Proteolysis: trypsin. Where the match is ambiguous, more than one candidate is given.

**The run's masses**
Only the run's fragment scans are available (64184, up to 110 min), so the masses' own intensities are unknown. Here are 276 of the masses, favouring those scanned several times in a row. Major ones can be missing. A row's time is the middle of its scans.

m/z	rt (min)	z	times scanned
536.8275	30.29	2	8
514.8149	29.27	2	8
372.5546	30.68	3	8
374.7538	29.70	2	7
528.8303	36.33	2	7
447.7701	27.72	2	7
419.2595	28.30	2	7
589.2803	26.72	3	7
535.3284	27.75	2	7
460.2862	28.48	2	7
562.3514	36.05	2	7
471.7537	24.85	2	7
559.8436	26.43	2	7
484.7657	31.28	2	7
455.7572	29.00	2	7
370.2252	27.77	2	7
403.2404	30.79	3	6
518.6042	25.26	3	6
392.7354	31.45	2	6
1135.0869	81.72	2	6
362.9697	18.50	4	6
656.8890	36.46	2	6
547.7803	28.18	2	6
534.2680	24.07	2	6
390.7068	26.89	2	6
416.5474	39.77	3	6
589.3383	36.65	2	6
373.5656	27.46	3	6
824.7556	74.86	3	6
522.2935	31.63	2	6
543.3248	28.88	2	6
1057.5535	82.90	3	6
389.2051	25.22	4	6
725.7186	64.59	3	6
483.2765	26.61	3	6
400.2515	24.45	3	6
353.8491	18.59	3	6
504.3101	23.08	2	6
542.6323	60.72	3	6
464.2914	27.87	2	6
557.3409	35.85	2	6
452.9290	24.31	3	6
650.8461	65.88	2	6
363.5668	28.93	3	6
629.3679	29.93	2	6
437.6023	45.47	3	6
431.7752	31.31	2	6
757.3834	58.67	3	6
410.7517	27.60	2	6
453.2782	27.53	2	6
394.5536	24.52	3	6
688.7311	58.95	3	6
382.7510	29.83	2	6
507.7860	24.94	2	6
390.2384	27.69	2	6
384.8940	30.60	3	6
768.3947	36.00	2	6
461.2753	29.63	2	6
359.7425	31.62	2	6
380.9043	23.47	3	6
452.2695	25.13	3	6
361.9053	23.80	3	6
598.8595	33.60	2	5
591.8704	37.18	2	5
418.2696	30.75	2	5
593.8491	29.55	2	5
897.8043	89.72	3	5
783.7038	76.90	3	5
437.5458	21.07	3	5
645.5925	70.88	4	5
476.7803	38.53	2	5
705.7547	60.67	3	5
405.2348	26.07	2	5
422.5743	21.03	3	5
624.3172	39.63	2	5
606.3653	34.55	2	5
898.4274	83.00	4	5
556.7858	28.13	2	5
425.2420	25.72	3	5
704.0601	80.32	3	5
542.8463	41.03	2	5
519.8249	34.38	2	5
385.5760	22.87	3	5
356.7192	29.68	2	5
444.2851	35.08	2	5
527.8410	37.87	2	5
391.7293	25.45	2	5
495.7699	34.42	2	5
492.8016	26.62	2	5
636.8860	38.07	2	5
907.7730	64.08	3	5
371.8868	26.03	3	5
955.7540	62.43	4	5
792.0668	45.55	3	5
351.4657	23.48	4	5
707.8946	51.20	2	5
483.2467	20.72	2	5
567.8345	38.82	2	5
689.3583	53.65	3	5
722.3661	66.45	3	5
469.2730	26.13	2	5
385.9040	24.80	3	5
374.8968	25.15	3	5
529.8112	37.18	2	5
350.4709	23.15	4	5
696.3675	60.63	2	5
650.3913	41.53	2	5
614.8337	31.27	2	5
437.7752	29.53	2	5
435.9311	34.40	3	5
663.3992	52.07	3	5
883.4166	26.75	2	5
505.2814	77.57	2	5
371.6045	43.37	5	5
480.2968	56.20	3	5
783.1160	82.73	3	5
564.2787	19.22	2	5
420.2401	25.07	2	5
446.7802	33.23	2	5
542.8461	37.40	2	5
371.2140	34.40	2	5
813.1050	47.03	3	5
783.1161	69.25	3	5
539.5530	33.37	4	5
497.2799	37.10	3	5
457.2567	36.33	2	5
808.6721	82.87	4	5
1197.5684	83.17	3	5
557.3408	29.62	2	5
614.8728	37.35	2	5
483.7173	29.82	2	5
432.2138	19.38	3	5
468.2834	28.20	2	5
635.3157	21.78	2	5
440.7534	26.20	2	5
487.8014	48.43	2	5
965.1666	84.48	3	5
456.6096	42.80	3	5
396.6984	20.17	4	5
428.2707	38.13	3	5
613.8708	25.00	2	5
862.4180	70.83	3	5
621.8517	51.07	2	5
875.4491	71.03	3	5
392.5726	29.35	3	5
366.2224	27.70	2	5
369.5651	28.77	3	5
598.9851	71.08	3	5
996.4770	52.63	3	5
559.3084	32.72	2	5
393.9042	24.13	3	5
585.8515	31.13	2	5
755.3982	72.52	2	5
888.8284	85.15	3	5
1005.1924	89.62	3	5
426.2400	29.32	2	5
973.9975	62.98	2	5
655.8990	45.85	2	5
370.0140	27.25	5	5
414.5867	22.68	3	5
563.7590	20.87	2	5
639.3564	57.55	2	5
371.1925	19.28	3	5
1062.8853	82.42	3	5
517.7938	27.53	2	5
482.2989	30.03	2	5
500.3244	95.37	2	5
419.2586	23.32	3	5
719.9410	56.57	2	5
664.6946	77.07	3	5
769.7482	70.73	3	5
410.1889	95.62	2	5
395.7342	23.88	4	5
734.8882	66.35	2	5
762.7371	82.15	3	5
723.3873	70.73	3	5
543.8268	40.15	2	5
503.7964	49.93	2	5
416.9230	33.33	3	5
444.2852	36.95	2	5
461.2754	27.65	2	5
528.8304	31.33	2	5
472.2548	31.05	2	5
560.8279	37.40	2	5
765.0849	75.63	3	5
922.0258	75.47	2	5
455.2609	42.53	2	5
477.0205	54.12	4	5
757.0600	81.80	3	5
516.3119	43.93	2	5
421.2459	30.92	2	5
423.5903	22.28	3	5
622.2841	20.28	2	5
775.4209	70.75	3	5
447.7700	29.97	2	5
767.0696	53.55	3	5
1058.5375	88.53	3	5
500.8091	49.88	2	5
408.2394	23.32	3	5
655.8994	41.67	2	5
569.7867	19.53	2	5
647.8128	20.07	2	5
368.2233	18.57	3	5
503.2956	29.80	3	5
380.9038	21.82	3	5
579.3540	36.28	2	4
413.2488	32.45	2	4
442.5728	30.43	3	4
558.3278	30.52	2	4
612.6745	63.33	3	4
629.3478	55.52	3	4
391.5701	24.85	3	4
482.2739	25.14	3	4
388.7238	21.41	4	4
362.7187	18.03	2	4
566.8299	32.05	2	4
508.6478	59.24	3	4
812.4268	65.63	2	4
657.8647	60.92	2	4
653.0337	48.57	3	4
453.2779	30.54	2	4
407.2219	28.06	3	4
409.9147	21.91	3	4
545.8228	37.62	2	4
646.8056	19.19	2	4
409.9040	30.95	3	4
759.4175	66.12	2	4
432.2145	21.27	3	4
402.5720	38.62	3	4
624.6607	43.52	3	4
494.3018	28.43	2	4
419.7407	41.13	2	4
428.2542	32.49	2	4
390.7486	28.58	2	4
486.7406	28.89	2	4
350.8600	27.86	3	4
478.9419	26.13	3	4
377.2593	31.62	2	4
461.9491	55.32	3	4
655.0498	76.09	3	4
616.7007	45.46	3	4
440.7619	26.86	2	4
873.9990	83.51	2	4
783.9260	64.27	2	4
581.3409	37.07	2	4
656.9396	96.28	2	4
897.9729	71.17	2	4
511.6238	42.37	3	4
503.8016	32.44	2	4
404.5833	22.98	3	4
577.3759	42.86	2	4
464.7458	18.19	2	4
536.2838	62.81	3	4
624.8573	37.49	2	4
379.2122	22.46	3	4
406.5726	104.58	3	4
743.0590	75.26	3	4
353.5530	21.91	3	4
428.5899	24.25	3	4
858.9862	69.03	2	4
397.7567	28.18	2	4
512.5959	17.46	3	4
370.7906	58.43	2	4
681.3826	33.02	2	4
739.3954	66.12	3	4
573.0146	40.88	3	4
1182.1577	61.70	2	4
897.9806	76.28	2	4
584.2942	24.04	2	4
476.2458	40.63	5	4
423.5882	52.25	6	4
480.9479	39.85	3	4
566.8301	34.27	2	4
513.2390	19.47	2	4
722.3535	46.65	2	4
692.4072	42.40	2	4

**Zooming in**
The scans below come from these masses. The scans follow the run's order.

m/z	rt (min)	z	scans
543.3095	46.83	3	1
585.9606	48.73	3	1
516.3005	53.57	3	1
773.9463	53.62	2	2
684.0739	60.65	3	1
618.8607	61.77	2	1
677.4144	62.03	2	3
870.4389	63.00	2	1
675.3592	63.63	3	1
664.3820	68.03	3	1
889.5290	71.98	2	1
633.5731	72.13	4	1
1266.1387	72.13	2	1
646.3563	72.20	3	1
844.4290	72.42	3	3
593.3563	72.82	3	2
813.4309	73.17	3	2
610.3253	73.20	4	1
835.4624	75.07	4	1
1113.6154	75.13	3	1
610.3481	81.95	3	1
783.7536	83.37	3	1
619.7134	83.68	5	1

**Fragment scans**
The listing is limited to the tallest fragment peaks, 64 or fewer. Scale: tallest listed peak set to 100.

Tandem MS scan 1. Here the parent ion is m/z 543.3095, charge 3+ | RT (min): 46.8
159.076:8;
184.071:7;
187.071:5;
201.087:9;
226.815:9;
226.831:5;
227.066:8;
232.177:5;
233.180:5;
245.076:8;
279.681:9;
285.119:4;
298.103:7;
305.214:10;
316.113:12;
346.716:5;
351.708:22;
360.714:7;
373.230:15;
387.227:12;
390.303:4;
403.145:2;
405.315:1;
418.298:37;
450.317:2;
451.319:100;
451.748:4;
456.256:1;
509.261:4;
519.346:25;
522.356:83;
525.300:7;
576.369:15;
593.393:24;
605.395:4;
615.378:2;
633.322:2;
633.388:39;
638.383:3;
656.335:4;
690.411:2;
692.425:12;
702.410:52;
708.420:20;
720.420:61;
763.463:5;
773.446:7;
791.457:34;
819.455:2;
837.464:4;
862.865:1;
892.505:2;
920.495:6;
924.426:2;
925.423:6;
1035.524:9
Identified fragments:
* 159.076 = int(TG)
* 187.071 = int(DA)
* 201.087 = int(AE)
* 227.066 = int(ED-H2O)
* 245.076 = int(ED)
* 298.103 = int(AED-H2O)
* 305.214 = intact tag
* 316.113 = int(AED)
* 390.303 = a1
* 403.145 = int(SAED)
* 418.298 = b1
* 451.319 = y1
* 519.346 = b2
* 522.356 = y2
* 576.369 = b3
* 593.393 = y3
* 605.395 = a4
* 615.378 = b4-H2O
* 633.388 = b4
* 690.411 = y4-H2O
* 692.425 = a5
* 702.410 = b5-H2O
* 708.420 = y4
* 720.420 = b5
* 763.463 = a6
* 773.446 = b6-H2O
* 791.457 = b6
* 819.455 = y5-H2O
* 837.464 = y5
* 892.505 = a7
* 920.495 = b7
* 1035.524 = b8
Call: (tmtpro)-LTGGSAEDAAK(tmtpro) [0.99]

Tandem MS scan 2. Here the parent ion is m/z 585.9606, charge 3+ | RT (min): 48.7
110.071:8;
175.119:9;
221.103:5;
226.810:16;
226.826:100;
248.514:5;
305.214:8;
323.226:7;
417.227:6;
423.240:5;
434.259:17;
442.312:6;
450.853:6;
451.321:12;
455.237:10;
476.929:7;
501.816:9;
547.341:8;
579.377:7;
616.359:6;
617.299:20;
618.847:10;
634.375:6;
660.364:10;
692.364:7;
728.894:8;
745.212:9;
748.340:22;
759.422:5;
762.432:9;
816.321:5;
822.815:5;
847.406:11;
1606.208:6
Identified fragments:
* 175.119 = y1
* 305.214 = intact tag
* 417.227 = y3
* 434.259 = b1
* 547.341 = b2
* 616.359 = b3-H2O
* 617.299 = y5
* 634.375 = b3
* 748.340 = y6
* 762.432 = b4
* 847.406 = y7
Call: (tmtpro)-ELSQM(ox)VMAEQNR [0.99]

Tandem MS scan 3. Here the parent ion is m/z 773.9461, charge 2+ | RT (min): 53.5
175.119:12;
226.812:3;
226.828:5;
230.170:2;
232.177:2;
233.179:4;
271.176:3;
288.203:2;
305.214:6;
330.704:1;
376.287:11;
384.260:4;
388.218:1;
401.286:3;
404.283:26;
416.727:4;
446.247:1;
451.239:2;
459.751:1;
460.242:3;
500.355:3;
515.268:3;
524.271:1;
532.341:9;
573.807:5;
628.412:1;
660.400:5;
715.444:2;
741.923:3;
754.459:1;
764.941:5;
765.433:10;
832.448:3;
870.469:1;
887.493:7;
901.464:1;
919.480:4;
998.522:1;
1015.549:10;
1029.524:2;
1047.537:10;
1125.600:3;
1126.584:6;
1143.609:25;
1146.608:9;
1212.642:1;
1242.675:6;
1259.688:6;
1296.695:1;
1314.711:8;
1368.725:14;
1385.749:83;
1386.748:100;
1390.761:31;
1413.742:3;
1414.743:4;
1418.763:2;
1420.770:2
Identified fragments:
* 175.119 = y1
* 271.176 = y2-NH3
* 288.203 = y2
* 305.214 = intact tag
* 376.287 = a1
* 384.260 = y3-NH3
* 401.286 = y3
* 404.283 = b1
* 500.355 = y4
* 532.341 = b2
* 628.412 = y5
* 660.400 = b3
* 715.444 = y6
* 754.459 = y7-H2O
* 764.941 = p-H2O^2+
* 765.433 = p-NH3^2+
* 832.448 = b5
* 870.469 = y8-NH3
* 887.493 = y8
* 901.464 = b6-H2O
* 919.480 = b6
* 998.522 = y9-NH3
* 1015.549 = y9
* 1029.524 = b7-H2O
* 1047.537 = b7
* 1125.600 = y10-H2O
* 1126.584 = y10-NH3
* 1143.609 = y10
* 1146.608 = b8
* 1259.688 = b9
Call: (tmtpro)-VQQDGSQVLLR [0.99]

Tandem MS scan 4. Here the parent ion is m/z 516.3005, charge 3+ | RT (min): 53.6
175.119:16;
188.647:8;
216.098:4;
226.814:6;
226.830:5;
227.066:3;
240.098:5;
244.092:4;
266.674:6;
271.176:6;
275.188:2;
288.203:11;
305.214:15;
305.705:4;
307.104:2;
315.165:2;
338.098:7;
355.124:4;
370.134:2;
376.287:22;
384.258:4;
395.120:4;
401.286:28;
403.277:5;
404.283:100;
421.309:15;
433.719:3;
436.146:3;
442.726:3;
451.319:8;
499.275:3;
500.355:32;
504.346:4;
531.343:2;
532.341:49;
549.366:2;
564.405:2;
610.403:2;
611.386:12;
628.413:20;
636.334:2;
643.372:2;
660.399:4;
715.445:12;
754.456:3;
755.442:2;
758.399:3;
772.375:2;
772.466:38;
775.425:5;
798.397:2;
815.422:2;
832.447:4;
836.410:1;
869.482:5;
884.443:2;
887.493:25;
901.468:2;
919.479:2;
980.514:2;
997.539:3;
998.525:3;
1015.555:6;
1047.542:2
Same neutral mass as scan 3, in a different charge state and at about the same time. Shared peaks include scan 3's y1, y2, y3, y4, y5, y6, y8 and y9.
Identified fragments:
* 175.119 = y1
* 216.098 = int(SQ)
* 244.092 = int(QD)
* 271.176 = y2-NH3
* 288.203 = y2
* 305.214 = intact tag
* 315.165 = int(SQV)
* 376.287 = a1
* 384.258 = y3-NH3
* 401.286 = y3
* 404.283 = b1
* 499.275 = y9-H2O^2+
* 500.355 = y4
* 504.346 = a2
* 532.341 = b2
* 611.386 = y5-NH3
* 628.413 = y5
* 643.372 = b3-NH3
* 660.399 = b3
* 715.445 = y6
* 754.456 = y7-H2O
* 755.442 = y7-NH3
* 758.399 = b4-NH3
* 772.466 = y7
* 775.425 = b4
* 815.422 = b5-NH3
* 832.447 = b5
* 869.482 = y8-H2O
* 887.493 = y8
* 901.468 = b6-H2O
* 919.479 = b6
* 997.539 = y9-H2O
* 998.525 = y9-NH3
* 1015.555 = y9
* 1047.542 = b7
Call: (tmtpro)-VQQDGSQVLLR [0.99]

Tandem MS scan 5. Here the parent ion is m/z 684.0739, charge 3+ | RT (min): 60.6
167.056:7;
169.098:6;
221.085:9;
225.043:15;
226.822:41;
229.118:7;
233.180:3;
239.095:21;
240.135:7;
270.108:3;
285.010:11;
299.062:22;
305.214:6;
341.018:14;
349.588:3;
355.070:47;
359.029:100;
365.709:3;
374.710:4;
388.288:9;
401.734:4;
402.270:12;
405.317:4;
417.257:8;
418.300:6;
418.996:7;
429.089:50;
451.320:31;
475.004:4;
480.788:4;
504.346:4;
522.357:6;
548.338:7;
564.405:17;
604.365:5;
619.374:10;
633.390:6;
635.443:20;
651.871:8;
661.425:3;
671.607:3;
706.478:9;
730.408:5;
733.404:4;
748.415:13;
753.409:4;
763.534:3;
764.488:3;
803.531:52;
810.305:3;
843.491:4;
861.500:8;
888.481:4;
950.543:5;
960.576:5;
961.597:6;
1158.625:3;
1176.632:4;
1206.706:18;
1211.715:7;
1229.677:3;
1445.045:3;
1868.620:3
Identified fragments:
* 240.135 = int(APA)
* 305.214 = intact tag
* 365.709 = b4-H2O^2+
* 374.710 = b4^2+
* 402.270 = y5^2+
* 451.320 = y1
* 480.788 = b6^2+
* 564.405 = y2
* 619.374 = int(AK(tmtpro)D)
* 633.390 = b3
* 635.443 = y3
* 661.425 = int(K(tmtpro)DL)
* 706.478 = y4
* 730.408 = b4-H2O
* 748.415 = b4
* 803.531 = y5
* 843.491 = b5-H2O
* 861.500 = b5
* 960.576 = b6
* 961.597 = y7
* 1158.625 = b8-H2O
* 1229.677 = b9-H2O
Call: EAK(tmtpro)DLVESAPAALK(tmtpro) [0.99]

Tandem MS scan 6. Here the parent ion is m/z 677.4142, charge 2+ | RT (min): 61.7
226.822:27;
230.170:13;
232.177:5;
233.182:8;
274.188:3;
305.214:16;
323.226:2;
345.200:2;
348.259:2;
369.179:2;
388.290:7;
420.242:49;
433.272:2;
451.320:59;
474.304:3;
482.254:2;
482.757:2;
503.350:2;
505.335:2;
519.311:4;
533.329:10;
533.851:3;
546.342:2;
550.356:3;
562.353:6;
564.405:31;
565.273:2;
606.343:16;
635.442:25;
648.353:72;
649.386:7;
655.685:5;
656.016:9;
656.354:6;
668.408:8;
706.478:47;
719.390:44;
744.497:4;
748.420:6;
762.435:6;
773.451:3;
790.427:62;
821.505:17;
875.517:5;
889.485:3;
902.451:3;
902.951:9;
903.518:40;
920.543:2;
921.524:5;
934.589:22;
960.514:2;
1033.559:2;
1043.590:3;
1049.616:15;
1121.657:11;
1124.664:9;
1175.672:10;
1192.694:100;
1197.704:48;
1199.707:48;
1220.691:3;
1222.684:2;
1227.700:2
Identified fragments:
* 305.214 = intact tag
* 420.242 = b1
* 451.320 = y1
* 505.335 = a2
* 533.329 = b2
* 564.405 = y2
* 635.442 = y3
* 648.353 = b3
* 668.408 = p-H2O^2+
* 706.478 = y4
* 719.390 = b4
* 762.435 = a5
* 790.427 = b5
* 821.505 = y5
* 875.517 = a6
* 903.518 = b6
* 934.589 = y6
Call: (tmtpro)-DLDAALK(tmtpro) [0.65]; else (tmtpro)-DLDAAIK(tmtpro) [0.30]
The sequence fits with Ile and with Leu.

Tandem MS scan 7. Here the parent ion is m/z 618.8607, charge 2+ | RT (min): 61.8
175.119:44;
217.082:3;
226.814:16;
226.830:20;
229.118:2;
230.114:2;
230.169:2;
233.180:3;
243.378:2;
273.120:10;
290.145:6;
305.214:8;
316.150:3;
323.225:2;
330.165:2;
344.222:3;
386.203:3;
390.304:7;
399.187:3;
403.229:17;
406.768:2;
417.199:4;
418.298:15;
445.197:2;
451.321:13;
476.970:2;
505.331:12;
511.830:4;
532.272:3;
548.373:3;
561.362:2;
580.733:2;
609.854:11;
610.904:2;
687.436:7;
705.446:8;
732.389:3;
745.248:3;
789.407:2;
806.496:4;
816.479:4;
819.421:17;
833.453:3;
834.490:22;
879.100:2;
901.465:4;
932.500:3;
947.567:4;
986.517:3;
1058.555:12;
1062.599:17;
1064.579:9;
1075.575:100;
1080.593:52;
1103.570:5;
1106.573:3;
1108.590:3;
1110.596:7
Identified fragments:
* 175.119 = y1
* 273.120 = y2-NH3
* 290.145 = y2
* 305.214 = intact tag
* 330.165 = int(ISE)
* 386.203 = y3-NH3
* 390.304 = a1
* 403.229 = y3
* 417.199 = int(SISE)
* 418.298 = b1
* 505.331 = b2
* 532.272 = y4
* 609.854 = p-H2O^2+
* 687.436 = b4-H2O
* 705.446 = b4
* 732.389 = y6
* 806.496 = a5
* 816.479 = b5-H2O
* 819.421 = y7
* 834.490 = b5
* 947.567 = b6
* 1062.599 = b7
Call: (tmtpro)-ISISEIDR [0.99]

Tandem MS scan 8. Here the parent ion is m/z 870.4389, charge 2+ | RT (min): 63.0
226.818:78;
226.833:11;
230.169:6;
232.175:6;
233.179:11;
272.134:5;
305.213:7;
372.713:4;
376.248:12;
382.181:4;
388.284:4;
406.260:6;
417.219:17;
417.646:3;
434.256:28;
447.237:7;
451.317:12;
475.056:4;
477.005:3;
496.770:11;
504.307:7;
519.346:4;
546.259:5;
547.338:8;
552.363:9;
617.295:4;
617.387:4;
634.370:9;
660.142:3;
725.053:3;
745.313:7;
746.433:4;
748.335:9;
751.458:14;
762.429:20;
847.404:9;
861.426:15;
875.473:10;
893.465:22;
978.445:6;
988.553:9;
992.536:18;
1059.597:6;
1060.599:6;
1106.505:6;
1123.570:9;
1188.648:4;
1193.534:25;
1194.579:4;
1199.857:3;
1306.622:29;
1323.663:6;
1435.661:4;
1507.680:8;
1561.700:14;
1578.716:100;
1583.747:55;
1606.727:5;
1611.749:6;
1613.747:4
Against scan 2, the neutral mass is about 16.00 Da lighter. Recurring here: that scan's b1, b2, b3, b4, y3, y5, y6 and y7.
Identified fragments:
* 272.134 = y2-NH3
* 305.213 = intact tag
* 406.260 = a1
* 417.219 = y3
* 434.256 = b1
* 519.346 = a2
* 546.259 = y4
* 547.338 = b2
* 617.295 = y5
* 634.370 = b3
* 748.335 = y6
* 762.429 = b4
* 847.404 = y7
* 861.426 = p-H2O^2+
* 893.465 = b5
* 978.445 = y8
* 992.536 = b6
* 1106.505 = y9
* 1123.570 = b7
* 1193.534 = y10
* 1306.622 = y11
* 1323.663 = b9
Call: (tmtpro)-ELSQMVMAEQNR [0.99]

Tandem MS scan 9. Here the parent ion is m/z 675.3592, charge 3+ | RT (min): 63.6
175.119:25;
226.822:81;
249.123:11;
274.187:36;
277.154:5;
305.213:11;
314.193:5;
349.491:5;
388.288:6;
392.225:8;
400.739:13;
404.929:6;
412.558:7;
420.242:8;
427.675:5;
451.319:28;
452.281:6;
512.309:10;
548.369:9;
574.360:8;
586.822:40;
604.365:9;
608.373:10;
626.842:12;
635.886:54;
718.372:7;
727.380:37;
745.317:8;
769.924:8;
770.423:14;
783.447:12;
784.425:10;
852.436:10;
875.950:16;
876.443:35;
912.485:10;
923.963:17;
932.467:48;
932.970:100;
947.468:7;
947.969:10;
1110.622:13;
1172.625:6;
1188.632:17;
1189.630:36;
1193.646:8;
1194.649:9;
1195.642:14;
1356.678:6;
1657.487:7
Identified fragments:
* 175.119 = y1
* 274.187 = y2
* 305.213 = intact tag
* 392.225 = y7-NH3^2+
* 400.739 = y7^2+
* 452.281 = b1
* 586.822 = y11^2+
* 608.373 = b3
* 783.447 = y7-NH3
* 852.436 = b5
* 875.950 = b14^2+
* 912.485 = y8-NH3
* 1172.625 = y11
Call: (tmtpro)-FGVEDGSVEGLRAEVR [0.90]

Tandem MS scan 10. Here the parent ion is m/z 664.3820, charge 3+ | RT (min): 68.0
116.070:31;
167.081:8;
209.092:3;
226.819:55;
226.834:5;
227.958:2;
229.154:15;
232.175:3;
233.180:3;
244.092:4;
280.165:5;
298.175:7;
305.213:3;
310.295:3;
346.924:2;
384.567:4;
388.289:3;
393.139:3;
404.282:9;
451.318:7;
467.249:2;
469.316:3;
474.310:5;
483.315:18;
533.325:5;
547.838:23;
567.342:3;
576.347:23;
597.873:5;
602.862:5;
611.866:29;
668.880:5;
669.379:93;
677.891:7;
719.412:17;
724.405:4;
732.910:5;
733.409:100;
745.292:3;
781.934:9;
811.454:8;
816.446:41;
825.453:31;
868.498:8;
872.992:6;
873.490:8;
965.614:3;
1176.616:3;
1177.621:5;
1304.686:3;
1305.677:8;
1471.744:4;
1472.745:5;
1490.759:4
Identified fragments:
* 116.070 = y1
* 229.154 = y2
* 244.092 = int(DQ)
* 280.165 = int(PSI-H2O)
* 298.175 = int(PSI)
* 305.213 = intact tag
* 404.282 = b1
* 474.310 = b3-H2O^2+
* 483.315 = b3^2+
* 533.325 = b2
* 547.838 = b4^2+
* 567.342 = b5-H2O^2+
* 576.347 = b5^2+
* 602.862 = b6-H2O^2+
* 611.866 = b6^2+
* 669.379 = b7^2+
* 724.405 = b8-H2O^2+
* 733.409 = b8^2+
* 781.934 = b9^2+
* 816.446 = b10-H2O^2+
* 825.453 = b10^2+
* 872.992 = b11-H2O^2+
* 873.490 = b11-H2O^2+ 13C
Call: (tmtpro)-VEK(tmtpro)EGADQPSILP [0.99]

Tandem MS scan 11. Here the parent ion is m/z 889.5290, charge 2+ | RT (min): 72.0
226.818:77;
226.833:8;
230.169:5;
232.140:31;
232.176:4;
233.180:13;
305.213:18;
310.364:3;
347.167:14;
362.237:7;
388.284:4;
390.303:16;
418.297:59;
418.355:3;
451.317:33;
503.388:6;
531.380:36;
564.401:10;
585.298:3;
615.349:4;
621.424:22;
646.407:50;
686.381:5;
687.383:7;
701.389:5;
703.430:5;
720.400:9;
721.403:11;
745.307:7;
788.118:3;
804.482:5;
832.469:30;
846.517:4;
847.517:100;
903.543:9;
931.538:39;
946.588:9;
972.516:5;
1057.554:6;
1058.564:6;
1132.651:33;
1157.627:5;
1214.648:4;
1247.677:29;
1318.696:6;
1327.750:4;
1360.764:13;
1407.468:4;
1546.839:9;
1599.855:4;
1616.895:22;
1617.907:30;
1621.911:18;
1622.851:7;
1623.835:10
Identified fragments:
* 305.213 = intact tag
* 390.303 = a1
* 418.297 = b1
* 451.317 = y1
* 503.388 = a2
* 531.380 = b2
* 564.401 = y2
* 621.424 = y3
* 646.407 = b3
* 703.430 = b4
* 804.482 = a5
* 832.469 = b5
* 847.517 = y5
* 903.543 = a6
* 931.538 = b6
* 946.588 = y6
* 1132.651 = y8
* 1157.627 = b8
* 1214.648 = b9
* 1247.677 = y9
* 1327.750 = b10
* 1360.764 = y10
Call: (tmtpro)-IIN(deam)GEVPEGLK(tmtpro) [0.99]

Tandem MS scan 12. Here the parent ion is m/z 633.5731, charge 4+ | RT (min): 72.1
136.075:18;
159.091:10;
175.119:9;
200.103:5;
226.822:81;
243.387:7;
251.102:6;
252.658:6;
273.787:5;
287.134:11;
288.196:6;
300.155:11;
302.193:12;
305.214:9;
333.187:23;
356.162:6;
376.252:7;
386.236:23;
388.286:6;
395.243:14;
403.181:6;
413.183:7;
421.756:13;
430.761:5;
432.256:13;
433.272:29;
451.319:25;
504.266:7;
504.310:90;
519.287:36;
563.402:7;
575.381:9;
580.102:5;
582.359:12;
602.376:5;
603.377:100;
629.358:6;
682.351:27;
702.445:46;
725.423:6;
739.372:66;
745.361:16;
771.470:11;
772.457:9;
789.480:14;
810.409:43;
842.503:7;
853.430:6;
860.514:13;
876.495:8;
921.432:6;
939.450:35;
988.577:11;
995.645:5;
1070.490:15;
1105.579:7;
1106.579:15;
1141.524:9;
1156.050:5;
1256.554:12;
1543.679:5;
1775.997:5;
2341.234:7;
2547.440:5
Identified fragments:
* 136.075 = immonium Y
* 175.119 = y1
* 200.103 = int(AQ)
* 251.102 = int(YS)
* 287.134 = int(SAQ)
* 300.155 = int(LDA)
* 305.214 = intact tag
* 333.187 = y3
* 403.181 = int(SSLD)
* 432.256 = y4
* 433.272 = b1
* 504.310 = b2
* 519.287 = y5
* 575.381 = a3
* 603.377 = b3
* 682.351 = y6
* 702.445 = b4
* 739.372 = y7
* 771.470 = b5-H2O
* 772.457 = b5-NH3
* 789.480 = b5
* 810.409 = y8
* 842.503 = b6-H2O
* 860.514 = b6
* 921.432 = y9-H2O
* 939.450 = y9
* 988.577 = b7
* 1070.490 = y10
* 1141.524 = y11
* 1256.554 = y12
Call: (tmtpro)-QAVVSAQSSLDAMEAGYSVGTR [0.99]

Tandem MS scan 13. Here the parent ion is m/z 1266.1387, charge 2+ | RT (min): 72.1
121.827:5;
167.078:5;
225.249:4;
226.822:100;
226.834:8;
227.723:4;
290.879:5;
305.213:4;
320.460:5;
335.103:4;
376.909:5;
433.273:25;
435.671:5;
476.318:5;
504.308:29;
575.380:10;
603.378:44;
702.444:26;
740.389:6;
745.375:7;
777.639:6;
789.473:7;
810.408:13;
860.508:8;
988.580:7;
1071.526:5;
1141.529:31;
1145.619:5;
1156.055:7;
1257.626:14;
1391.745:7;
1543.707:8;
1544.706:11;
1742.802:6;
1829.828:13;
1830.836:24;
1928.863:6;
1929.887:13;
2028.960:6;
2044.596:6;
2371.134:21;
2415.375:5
Same neutral mass as scan 12, at another charge and at about the same time. Shared peaks include that scan's b2, b3, b4, b5, b6, b7, y8 and y11.
Identified fragments:
* 305.213 = intact tag
* 433.273 = b1
* 476.318 = a2
* 504.308 = b2
* 575.380 = a3
* 603.378 = b3
* 702.444 = b4
* 789.473 = b5
* 810.408 = y8
* 860.508 = b6
* 988.580 = b7
* 1141.529 = y11
* 1145.619 = b9-NH3
* 1257.626 = p-NH3^2+
* 1543.707 = y15
* 1544.706 = y15 13C
* 1742.802 = y17
* 1829.828 = y18
* 1830.836 = y18 13C
Call: (tmtpro)-QAVVSAQSSLDAMEAGYSVGTR [0.90]

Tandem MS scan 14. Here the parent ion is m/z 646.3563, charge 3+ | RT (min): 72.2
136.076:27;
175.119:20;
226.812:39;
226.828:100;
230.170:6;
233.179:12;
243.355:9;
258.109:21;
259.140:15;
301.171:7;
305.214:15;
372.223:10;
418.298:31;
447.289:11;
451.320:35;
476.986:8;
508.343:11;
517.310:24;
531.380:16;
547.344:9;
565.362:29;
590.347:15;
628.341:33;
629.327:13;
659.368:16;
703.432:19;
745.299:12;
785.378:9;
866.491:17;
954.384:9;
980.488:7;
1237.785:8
Identified fragments: no ion series assigned
Call: no confident match

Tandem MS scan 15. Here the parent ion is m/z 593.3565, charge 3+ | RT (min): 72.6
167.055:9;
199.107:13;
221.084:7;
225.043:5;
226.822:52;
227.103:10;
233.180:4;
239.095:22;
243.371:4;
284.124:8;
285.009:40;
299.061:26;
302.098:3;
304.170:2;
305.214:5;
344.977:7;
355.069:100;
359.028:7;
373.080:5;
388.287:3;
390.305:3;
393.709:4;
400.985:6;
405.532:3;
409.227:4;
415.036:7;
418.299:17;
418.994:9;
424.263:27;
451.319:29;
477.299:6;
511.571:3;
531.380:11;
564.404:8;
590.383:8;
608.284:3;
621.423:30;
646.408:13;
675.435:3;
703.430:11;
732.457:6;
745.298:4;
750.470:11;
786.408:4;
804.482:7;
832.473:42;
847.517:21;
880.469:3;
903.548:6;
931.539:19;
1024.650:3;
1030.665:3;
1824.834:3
The same neutral mass as scan 11, at another charge. Recurring here: that scan's b3, b4, b5, b6, y1, y2, y3 and y5.
Identified fragments:
* 284.124 = int(PEG)
* 302.098 = int(N(deam)GE)
* 305.214 = intact tag
* 390.305 = a1
* 418.299 = b1
* 424.263 = y5^2+
* 451.319 = y1
* 531.380 = b2
* 564.404 = y2
* 621.423 = y3
* 646.408 = b3
* 675.435 = a4
* 703.430 = b4
* 732.457 = y4-H2O
* 750.470 = y4
* 804.482 = a5
* 832.473 = b5
* 847.517 = y5
* 903.548 = a6
* 931.539 = b6
Call: (tmtpro)-IIN(deam)GEVPEGLK(tmtpro) [0.99]

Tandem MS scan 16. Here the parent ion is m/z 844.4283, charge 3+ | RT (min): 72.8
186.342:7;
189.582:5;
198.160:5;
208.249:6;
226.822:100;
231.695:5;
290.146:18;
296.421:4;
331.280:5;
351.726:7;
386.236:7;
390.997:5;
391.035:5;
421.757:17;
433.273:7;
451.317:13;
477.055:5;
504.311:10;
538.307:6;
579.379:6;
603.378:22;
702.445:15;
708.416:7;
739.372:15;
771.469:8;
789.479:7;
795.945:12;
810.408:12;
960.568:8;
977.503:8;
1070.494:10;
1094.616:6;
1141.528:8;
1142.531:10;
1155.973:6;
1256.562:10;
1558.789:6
The same neutral mass as scan 12, in a different charge state. Recurring here: that scan's b3, b4, b5, y7, y8, y10, y11 and y12.
Identified fragments:
* 433.273 = b1
* 504.311 = b2
* 603.378 = b3
* 702.445 = b4
* 739.372 = y7
* 771.469 = b5-H2O
* 789.479 = b5
* 810.408 = y8
* 1070.494 = y10
* 1141.528 = y11
* 1142.531 = y11 13C
* 1256.562 = y12
Call: (tmtpro)-QAVVSAQSSLDAMEAGYSVGTR [0.90]

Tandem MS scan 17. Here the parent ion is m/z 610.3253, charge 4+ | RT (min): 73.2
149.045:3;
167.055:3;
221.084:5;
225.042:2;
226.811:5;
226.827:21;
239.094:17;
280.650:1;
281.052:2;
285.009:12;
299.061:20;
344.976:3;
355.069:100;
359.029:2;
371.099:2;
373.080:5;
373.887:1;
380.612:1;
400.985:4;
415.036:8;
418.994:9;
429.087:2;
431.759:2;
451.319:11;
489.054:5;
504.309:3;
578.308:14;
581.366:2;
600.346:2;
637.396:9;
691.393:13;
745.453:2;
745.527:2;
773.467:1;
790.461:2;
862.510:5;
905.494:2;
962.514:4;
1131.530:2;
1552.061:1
Identified fragments:
* 431.759 = y4^2+
* 451.319 = y1
* 578.308 = b3
* 637.396 = y2
* 691.393 = b4
* 790.461 = b5
* 862.510 = y4
* 905.494 = b6
* 962.514 = b7
Call: (tmtpro)-ASDLVDGLGESNNPQWK(tmtpro) [0.99]

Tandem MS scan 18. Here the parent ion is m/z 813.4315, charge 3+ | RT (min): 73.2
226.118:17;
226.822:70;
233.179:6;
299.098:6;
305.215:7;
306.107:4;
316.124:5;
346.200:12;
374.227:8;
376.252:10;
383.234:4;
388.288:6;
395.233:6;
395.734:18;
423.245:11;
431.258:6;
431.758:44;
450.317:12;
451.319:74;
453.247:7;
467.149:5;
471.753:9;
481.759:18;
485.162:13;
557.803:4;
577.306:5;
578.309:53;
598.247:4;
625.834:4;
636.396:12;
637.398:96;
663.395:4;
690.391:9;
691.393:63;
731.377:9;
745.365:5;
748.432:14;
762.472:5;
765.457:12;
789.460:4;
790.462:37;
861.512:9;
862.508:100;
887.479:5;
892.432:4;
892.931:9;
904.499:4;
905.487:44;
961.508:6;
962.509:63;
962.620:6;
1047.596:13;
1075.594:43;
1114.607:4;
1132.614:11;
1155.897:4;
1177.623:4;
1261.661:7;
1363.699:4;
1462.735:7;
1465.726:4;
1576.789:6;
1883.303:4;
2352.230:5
Same neutral mass as scan 17, at another charge and at about the same time. Recurring here: that scan's b4, b5, b6, b7, y1, y2, y4 and y4^2+.
Identified fragments:
* 226.118 = int(PQ)
* 305.215 = intact tag
* 316.124 = int(SNN)
* 376.252 = b1
* 383.234 = y3^2+
* 423.245 = y4-NH3^2+
* 431.758 = y4^2+
* 451.319 = y1
* 578.309 = b3
* 637.398 = y2
* 663.395 = a4
* 691.393 = b4
* 748.432 = y3-NH3
* 762.472 = a5
* 765.457 = y3
* 790.462 = b5
* 862.508 = y4
* 887.479 = b6-H2O
* 905.487 = b6
* 962.509 = b7
* 1047.596 = a8
* 1075.594 = b8
* 1114.607 = b9-H2O
* 1132.614 = b9
* 1177.623 = y7
* 1261.661 = b10
* 1363.699 = y9
* 1462.735 = b12
Call: (tmtpro)-ASDLVDGLGESNNPQWK(tmtpro) [0.99]

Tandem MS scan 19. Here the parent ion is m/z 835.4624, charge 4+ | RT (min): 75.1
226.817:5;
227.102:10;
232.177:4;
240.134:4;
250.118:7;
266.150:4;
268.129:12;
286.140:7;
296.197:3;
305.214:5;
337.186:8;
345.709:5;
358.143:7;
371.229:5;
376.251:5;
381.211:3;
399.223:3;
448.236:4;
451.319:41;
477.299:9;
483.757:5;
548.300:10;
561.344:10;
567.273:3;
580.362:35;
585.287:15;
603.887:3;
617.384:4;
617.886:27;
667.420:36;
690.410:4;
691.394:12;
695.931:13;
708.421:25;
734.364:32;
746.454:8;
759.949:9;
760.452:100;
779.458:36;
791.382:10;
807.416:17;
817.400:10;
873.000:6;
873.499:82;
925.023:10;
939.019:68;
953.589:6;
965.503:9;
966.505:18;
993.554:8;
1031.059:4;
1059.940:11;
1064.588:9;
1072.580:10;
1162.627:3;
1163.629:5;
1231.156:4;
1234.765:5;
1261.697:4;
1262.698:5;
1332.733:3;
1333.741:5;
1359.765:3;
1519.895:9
Identified fragments:
* 227.102 = int(EP)
* 268.129 = int(VGE-H2O)
* 286.140 = int(VGE)
* 305.214 = intact tag
* 345.709 = y3-H2O^2+
* 358.143 = int(PEM)
* 399.223 = int(IVGE)
* 451.319 = y1
* 477.299 = b3^2+
* 561.344 = b5^2+
* 580.362 = y2
* 585.287 = int(PSTIAD)
* 617.886 = b6^2+
* 667.420 = b7^2+
* 690.410 = y3-H2O
* 691.394 = y3-NH3
* 695.931 = b8^2+
* 708.421 = y3
* 760.452 = b9^2+
* 779.458 = y4
* 873.499 = b11^2+
* 939.019 = b12^2+
* 953.589 = b3
* 993.554 = y6
* 1031.059 = b14^2+
* 1064.588 = y7
* 1072.580 = b15-H2O^2+
* 1231.156 = b18^2+
* 1234.765 = b6
* 1261.697 = y9-NH3
* 1262.698 = y9-NH3 13C
* 1519.895 = b9
Call: (tmtpro)-SEK(tmtpro)PAIVGEPEMPSTIADVAQEK(tmtpro) [0.99]

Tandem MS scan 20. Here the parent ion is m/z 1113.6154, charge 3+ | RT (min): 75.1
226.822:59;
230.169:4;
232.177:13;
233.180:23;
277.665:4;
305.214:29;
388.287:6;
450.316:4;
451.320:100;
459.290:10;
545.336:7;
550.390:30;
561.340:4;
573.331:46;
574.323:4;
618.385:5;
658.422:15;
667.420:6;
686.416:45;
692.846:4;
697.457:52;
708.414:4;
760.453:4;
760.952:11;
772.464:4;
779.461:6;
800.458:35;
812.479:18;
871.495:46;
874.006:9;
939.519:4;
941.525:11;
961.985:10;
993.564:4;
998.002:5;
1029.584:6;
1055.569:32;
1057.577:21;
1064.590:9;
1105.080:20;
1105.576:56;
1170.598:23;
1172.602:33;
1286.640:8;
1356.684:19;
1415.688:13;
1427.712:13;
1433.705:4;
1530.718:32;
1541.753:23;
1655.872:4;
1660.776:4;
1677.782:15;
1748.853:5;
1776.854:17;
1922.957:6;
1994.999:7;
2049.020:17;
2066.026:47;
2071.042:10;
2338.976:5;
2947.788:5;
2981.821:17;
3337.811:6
The same neutral mass as scan 19, in a different charge state and at about the same time. The peaks in common include that scan's b5^2+, b7^2+, b9^2+, y1, y3, y4, y6 and y7.
Identified fragments:
* 305.214 = intact tag
* 451.320 = y1
* 561.340 = b5^2+
* 658.422 = b7-H2O^2+
* 667.420 = b7^2+
* 708.414 = y3
* 760.453 = b9^2+
* 779.461 = y4
* 800.458 = b10-NH3^2+
* 993.564 = y6
* 1064.590 = y7
Call: (tmtpro)-SEK(tmtpro)PAIVGEPEMPSTIADVAQEK(tmtpro) [0.90]

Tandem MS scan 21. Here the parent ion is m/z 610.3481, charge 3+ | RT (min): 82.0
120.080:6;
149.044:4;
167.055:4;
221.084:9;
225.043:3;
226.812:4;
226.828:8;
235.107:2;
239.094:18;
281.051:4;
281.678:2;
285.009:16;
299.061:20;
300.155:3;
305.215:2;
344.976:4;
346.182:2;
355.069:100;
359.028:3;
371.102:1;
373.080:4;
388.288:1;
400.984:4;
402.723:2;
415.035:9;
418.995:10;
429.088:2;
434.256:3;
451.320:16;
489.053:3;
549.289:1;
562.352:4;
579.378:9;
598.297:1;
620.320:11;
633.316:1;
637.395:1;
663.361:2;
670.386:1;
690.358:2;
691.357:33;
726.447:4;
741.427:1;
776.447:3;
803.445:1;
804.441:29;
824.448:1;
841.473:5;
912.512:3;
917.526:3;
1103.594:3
Identified fragments:
* 120.080 = immonium F
* 281.678 = y2-NH3^2+
* 300.155 = int(DAI)
* 305.215 = intact tag
* 434.256 = b1
* 451.320 = y1
* 562.352 = y2-NH3
* 579.378 = y2
* 620.320 = b3
* 663.361 = a4
* 691.357 = b4
* 726.447 = y3
* 776.447 = a5
* 804.441 = b5
* 824.448 = y4-NH3
* 841.473 = y4
* 912.512 = y5
* 917.526 = b6
* 1103.594 = b8
Call: (tmtpro)-EADAILADFQK(tmtpro) [0.99]

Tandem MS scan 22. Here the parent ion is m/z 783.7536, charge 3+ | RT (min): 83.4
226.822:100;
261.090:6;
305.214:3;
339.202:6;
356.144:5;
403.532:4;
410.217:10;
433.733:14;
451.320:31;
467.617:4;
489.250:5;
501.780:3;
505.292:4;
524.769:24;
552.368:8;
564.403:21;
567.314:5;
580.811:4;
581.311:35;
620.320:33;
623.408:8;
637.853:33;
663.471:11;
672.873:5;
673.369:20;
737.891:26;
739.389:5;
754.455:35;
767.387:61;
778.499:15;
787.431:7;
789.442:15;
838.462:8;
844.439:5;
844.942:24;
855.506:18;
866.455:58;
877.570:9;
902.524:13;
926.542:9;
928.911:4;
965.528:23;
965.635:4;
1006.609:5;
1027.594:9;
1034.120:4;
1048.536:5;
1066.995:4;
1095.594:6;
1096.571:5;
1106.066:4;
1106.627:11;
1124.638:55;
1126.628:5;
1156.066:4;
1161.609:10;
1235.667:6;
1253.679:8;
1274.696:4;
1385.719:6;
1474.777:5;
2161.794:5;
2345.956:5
Identified fragments:
* 305.214 = intact tag
* 339.202 = int(PLQ)
* 505.292 = b2
* 620.320 = b3
* 739.389 = a4
* 754.455 = y6
* 767.387 = b4
* 838.462 = a5
* 855.506 = y7
* 866.455 = b5
* 926.542 = y8
* 965.528 = b6
* 1027.594 = y9
* 1096.571 = b7
* 1106.627 = y10-H2O
* 1124.638 = y10
* 1235.667 = y11-H2O
* 1253.679 = y11
Call: (tmtpro)-EADFVVMEPTATPLQQLR [0.99]
Apparently also in the isolation window: (tmtpro)-REGGDASAILAEVDVLK(tmtpro) [z=3] - y1 451.320, y2 564.403, y3 663.471, y4 778.499, y5 877.570, y6 1006.609, b8 1048.536, b9 1161.609, b10 1274.696, b12 1474.777

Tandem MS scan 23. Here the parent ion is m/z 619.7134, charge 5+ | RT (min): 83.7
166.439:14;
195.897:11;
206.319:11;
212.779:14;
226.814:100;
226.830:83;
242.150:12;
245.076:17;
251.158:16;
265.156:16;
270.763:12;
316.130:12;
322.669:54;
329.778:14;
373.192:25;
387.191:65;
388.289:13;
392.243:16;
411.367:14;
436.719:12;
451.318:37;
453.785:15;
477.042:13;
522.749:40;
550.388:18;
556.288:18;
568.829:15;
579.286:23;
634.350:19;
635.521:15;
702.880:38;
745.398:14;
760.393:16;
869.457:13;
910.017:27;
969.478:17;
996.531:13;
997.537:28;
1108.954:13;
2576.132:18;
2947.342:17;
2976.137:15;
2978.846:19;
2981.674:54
Identified fragments:
* 265.156 = b2^2+
* 322.669 = b3^2+
* 387.191 = b4^2+
* 392.243 = b1
* 436.719 = b5^2+
* 453.785 = y5^2+
* 522.749 = b7^2+
* 556.288 = y11^3+
* 568.829 = y7^2+
* 579.286 = b8^2+
* 634.350 = y8^2+
* 702.880 = y9^2+
* 760.393 = y10^2+
* 869.457 = y12^2+
* 969.478 = y14^2+
Call: (tmtpro)-SHDEVGDLAEAFDHMTEGLK(tmtpro)ER [0.99]

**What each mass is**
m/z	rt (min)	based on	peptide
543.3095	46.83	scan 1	(tmtpro)-LTGGSAEDAAK(tmtpro)
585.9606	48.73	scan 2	(tmtpro)-ELSQM(ox)VMAEQNR
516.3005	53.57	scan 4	(tmtpro)-VQQDGSQVLLR
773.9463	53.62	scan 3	(tmtpro)-VQQDGSQVLLR
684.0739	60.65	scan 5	EAK(tmtpro)DLVESAPAALK(tmtpro)
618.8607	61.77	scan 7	(tmtpro)-ISISEIDR
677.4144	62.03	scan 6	(tmtpro)-DLDAALK(tmtpro) (I or L uncertain)
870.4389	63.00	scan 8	(tmtpro)-ELSQMVMAEQNR
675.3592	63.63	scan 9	(tmtpro)-FGVEDGSVEGLRAEVR
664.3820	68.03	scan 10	(tmtpro)-VEK(tmtpro)EGADQPSILP
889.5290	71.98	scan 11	(tmtpro)-IIN(deam)GEVPEGLK(tmtpro)
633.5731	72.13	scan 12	(tmtpro)-QAVVSAQSSLDAMEAGYSVGTR
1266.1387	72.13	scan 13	(tmtpro)-QAVVSAQSSLDAMEAGYSVGTR
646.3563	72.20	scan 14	unlabelled
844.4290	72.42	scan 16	(tmtpro)-QAVVSAQSSLDAMEAGYSVGTR
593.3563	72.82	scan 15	(tmtpro)-IIN(deam)GEVPEGLK(tmtpro)
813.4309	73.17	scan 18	(tmtpro)-ASDLVDGLGESNNPQWK(tmtpro)
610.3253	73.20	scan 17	(tmtpro)-ASDLVDGLGESNNPQWK(tmtpro)
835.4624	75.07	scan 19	(tmtpro)-SEK(tmtpro)PAIVGEPEMPSTIADVAQEK(tmtpro)
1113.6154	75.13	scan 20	(tmtpro)-SEK(tmtpro)PAIVGEPEMPSTIADVAQEK(tmtpro)
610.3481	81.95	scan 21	(tmtpro)-EADAILADFQK(tmtpro)
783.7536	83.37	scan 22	(tmtpro)-EADFVVMEPTATPLQQLR
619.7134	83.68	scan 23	(tmtpro)-SHDEVGDLAEAFDHMTEGLK(tmtpro)ER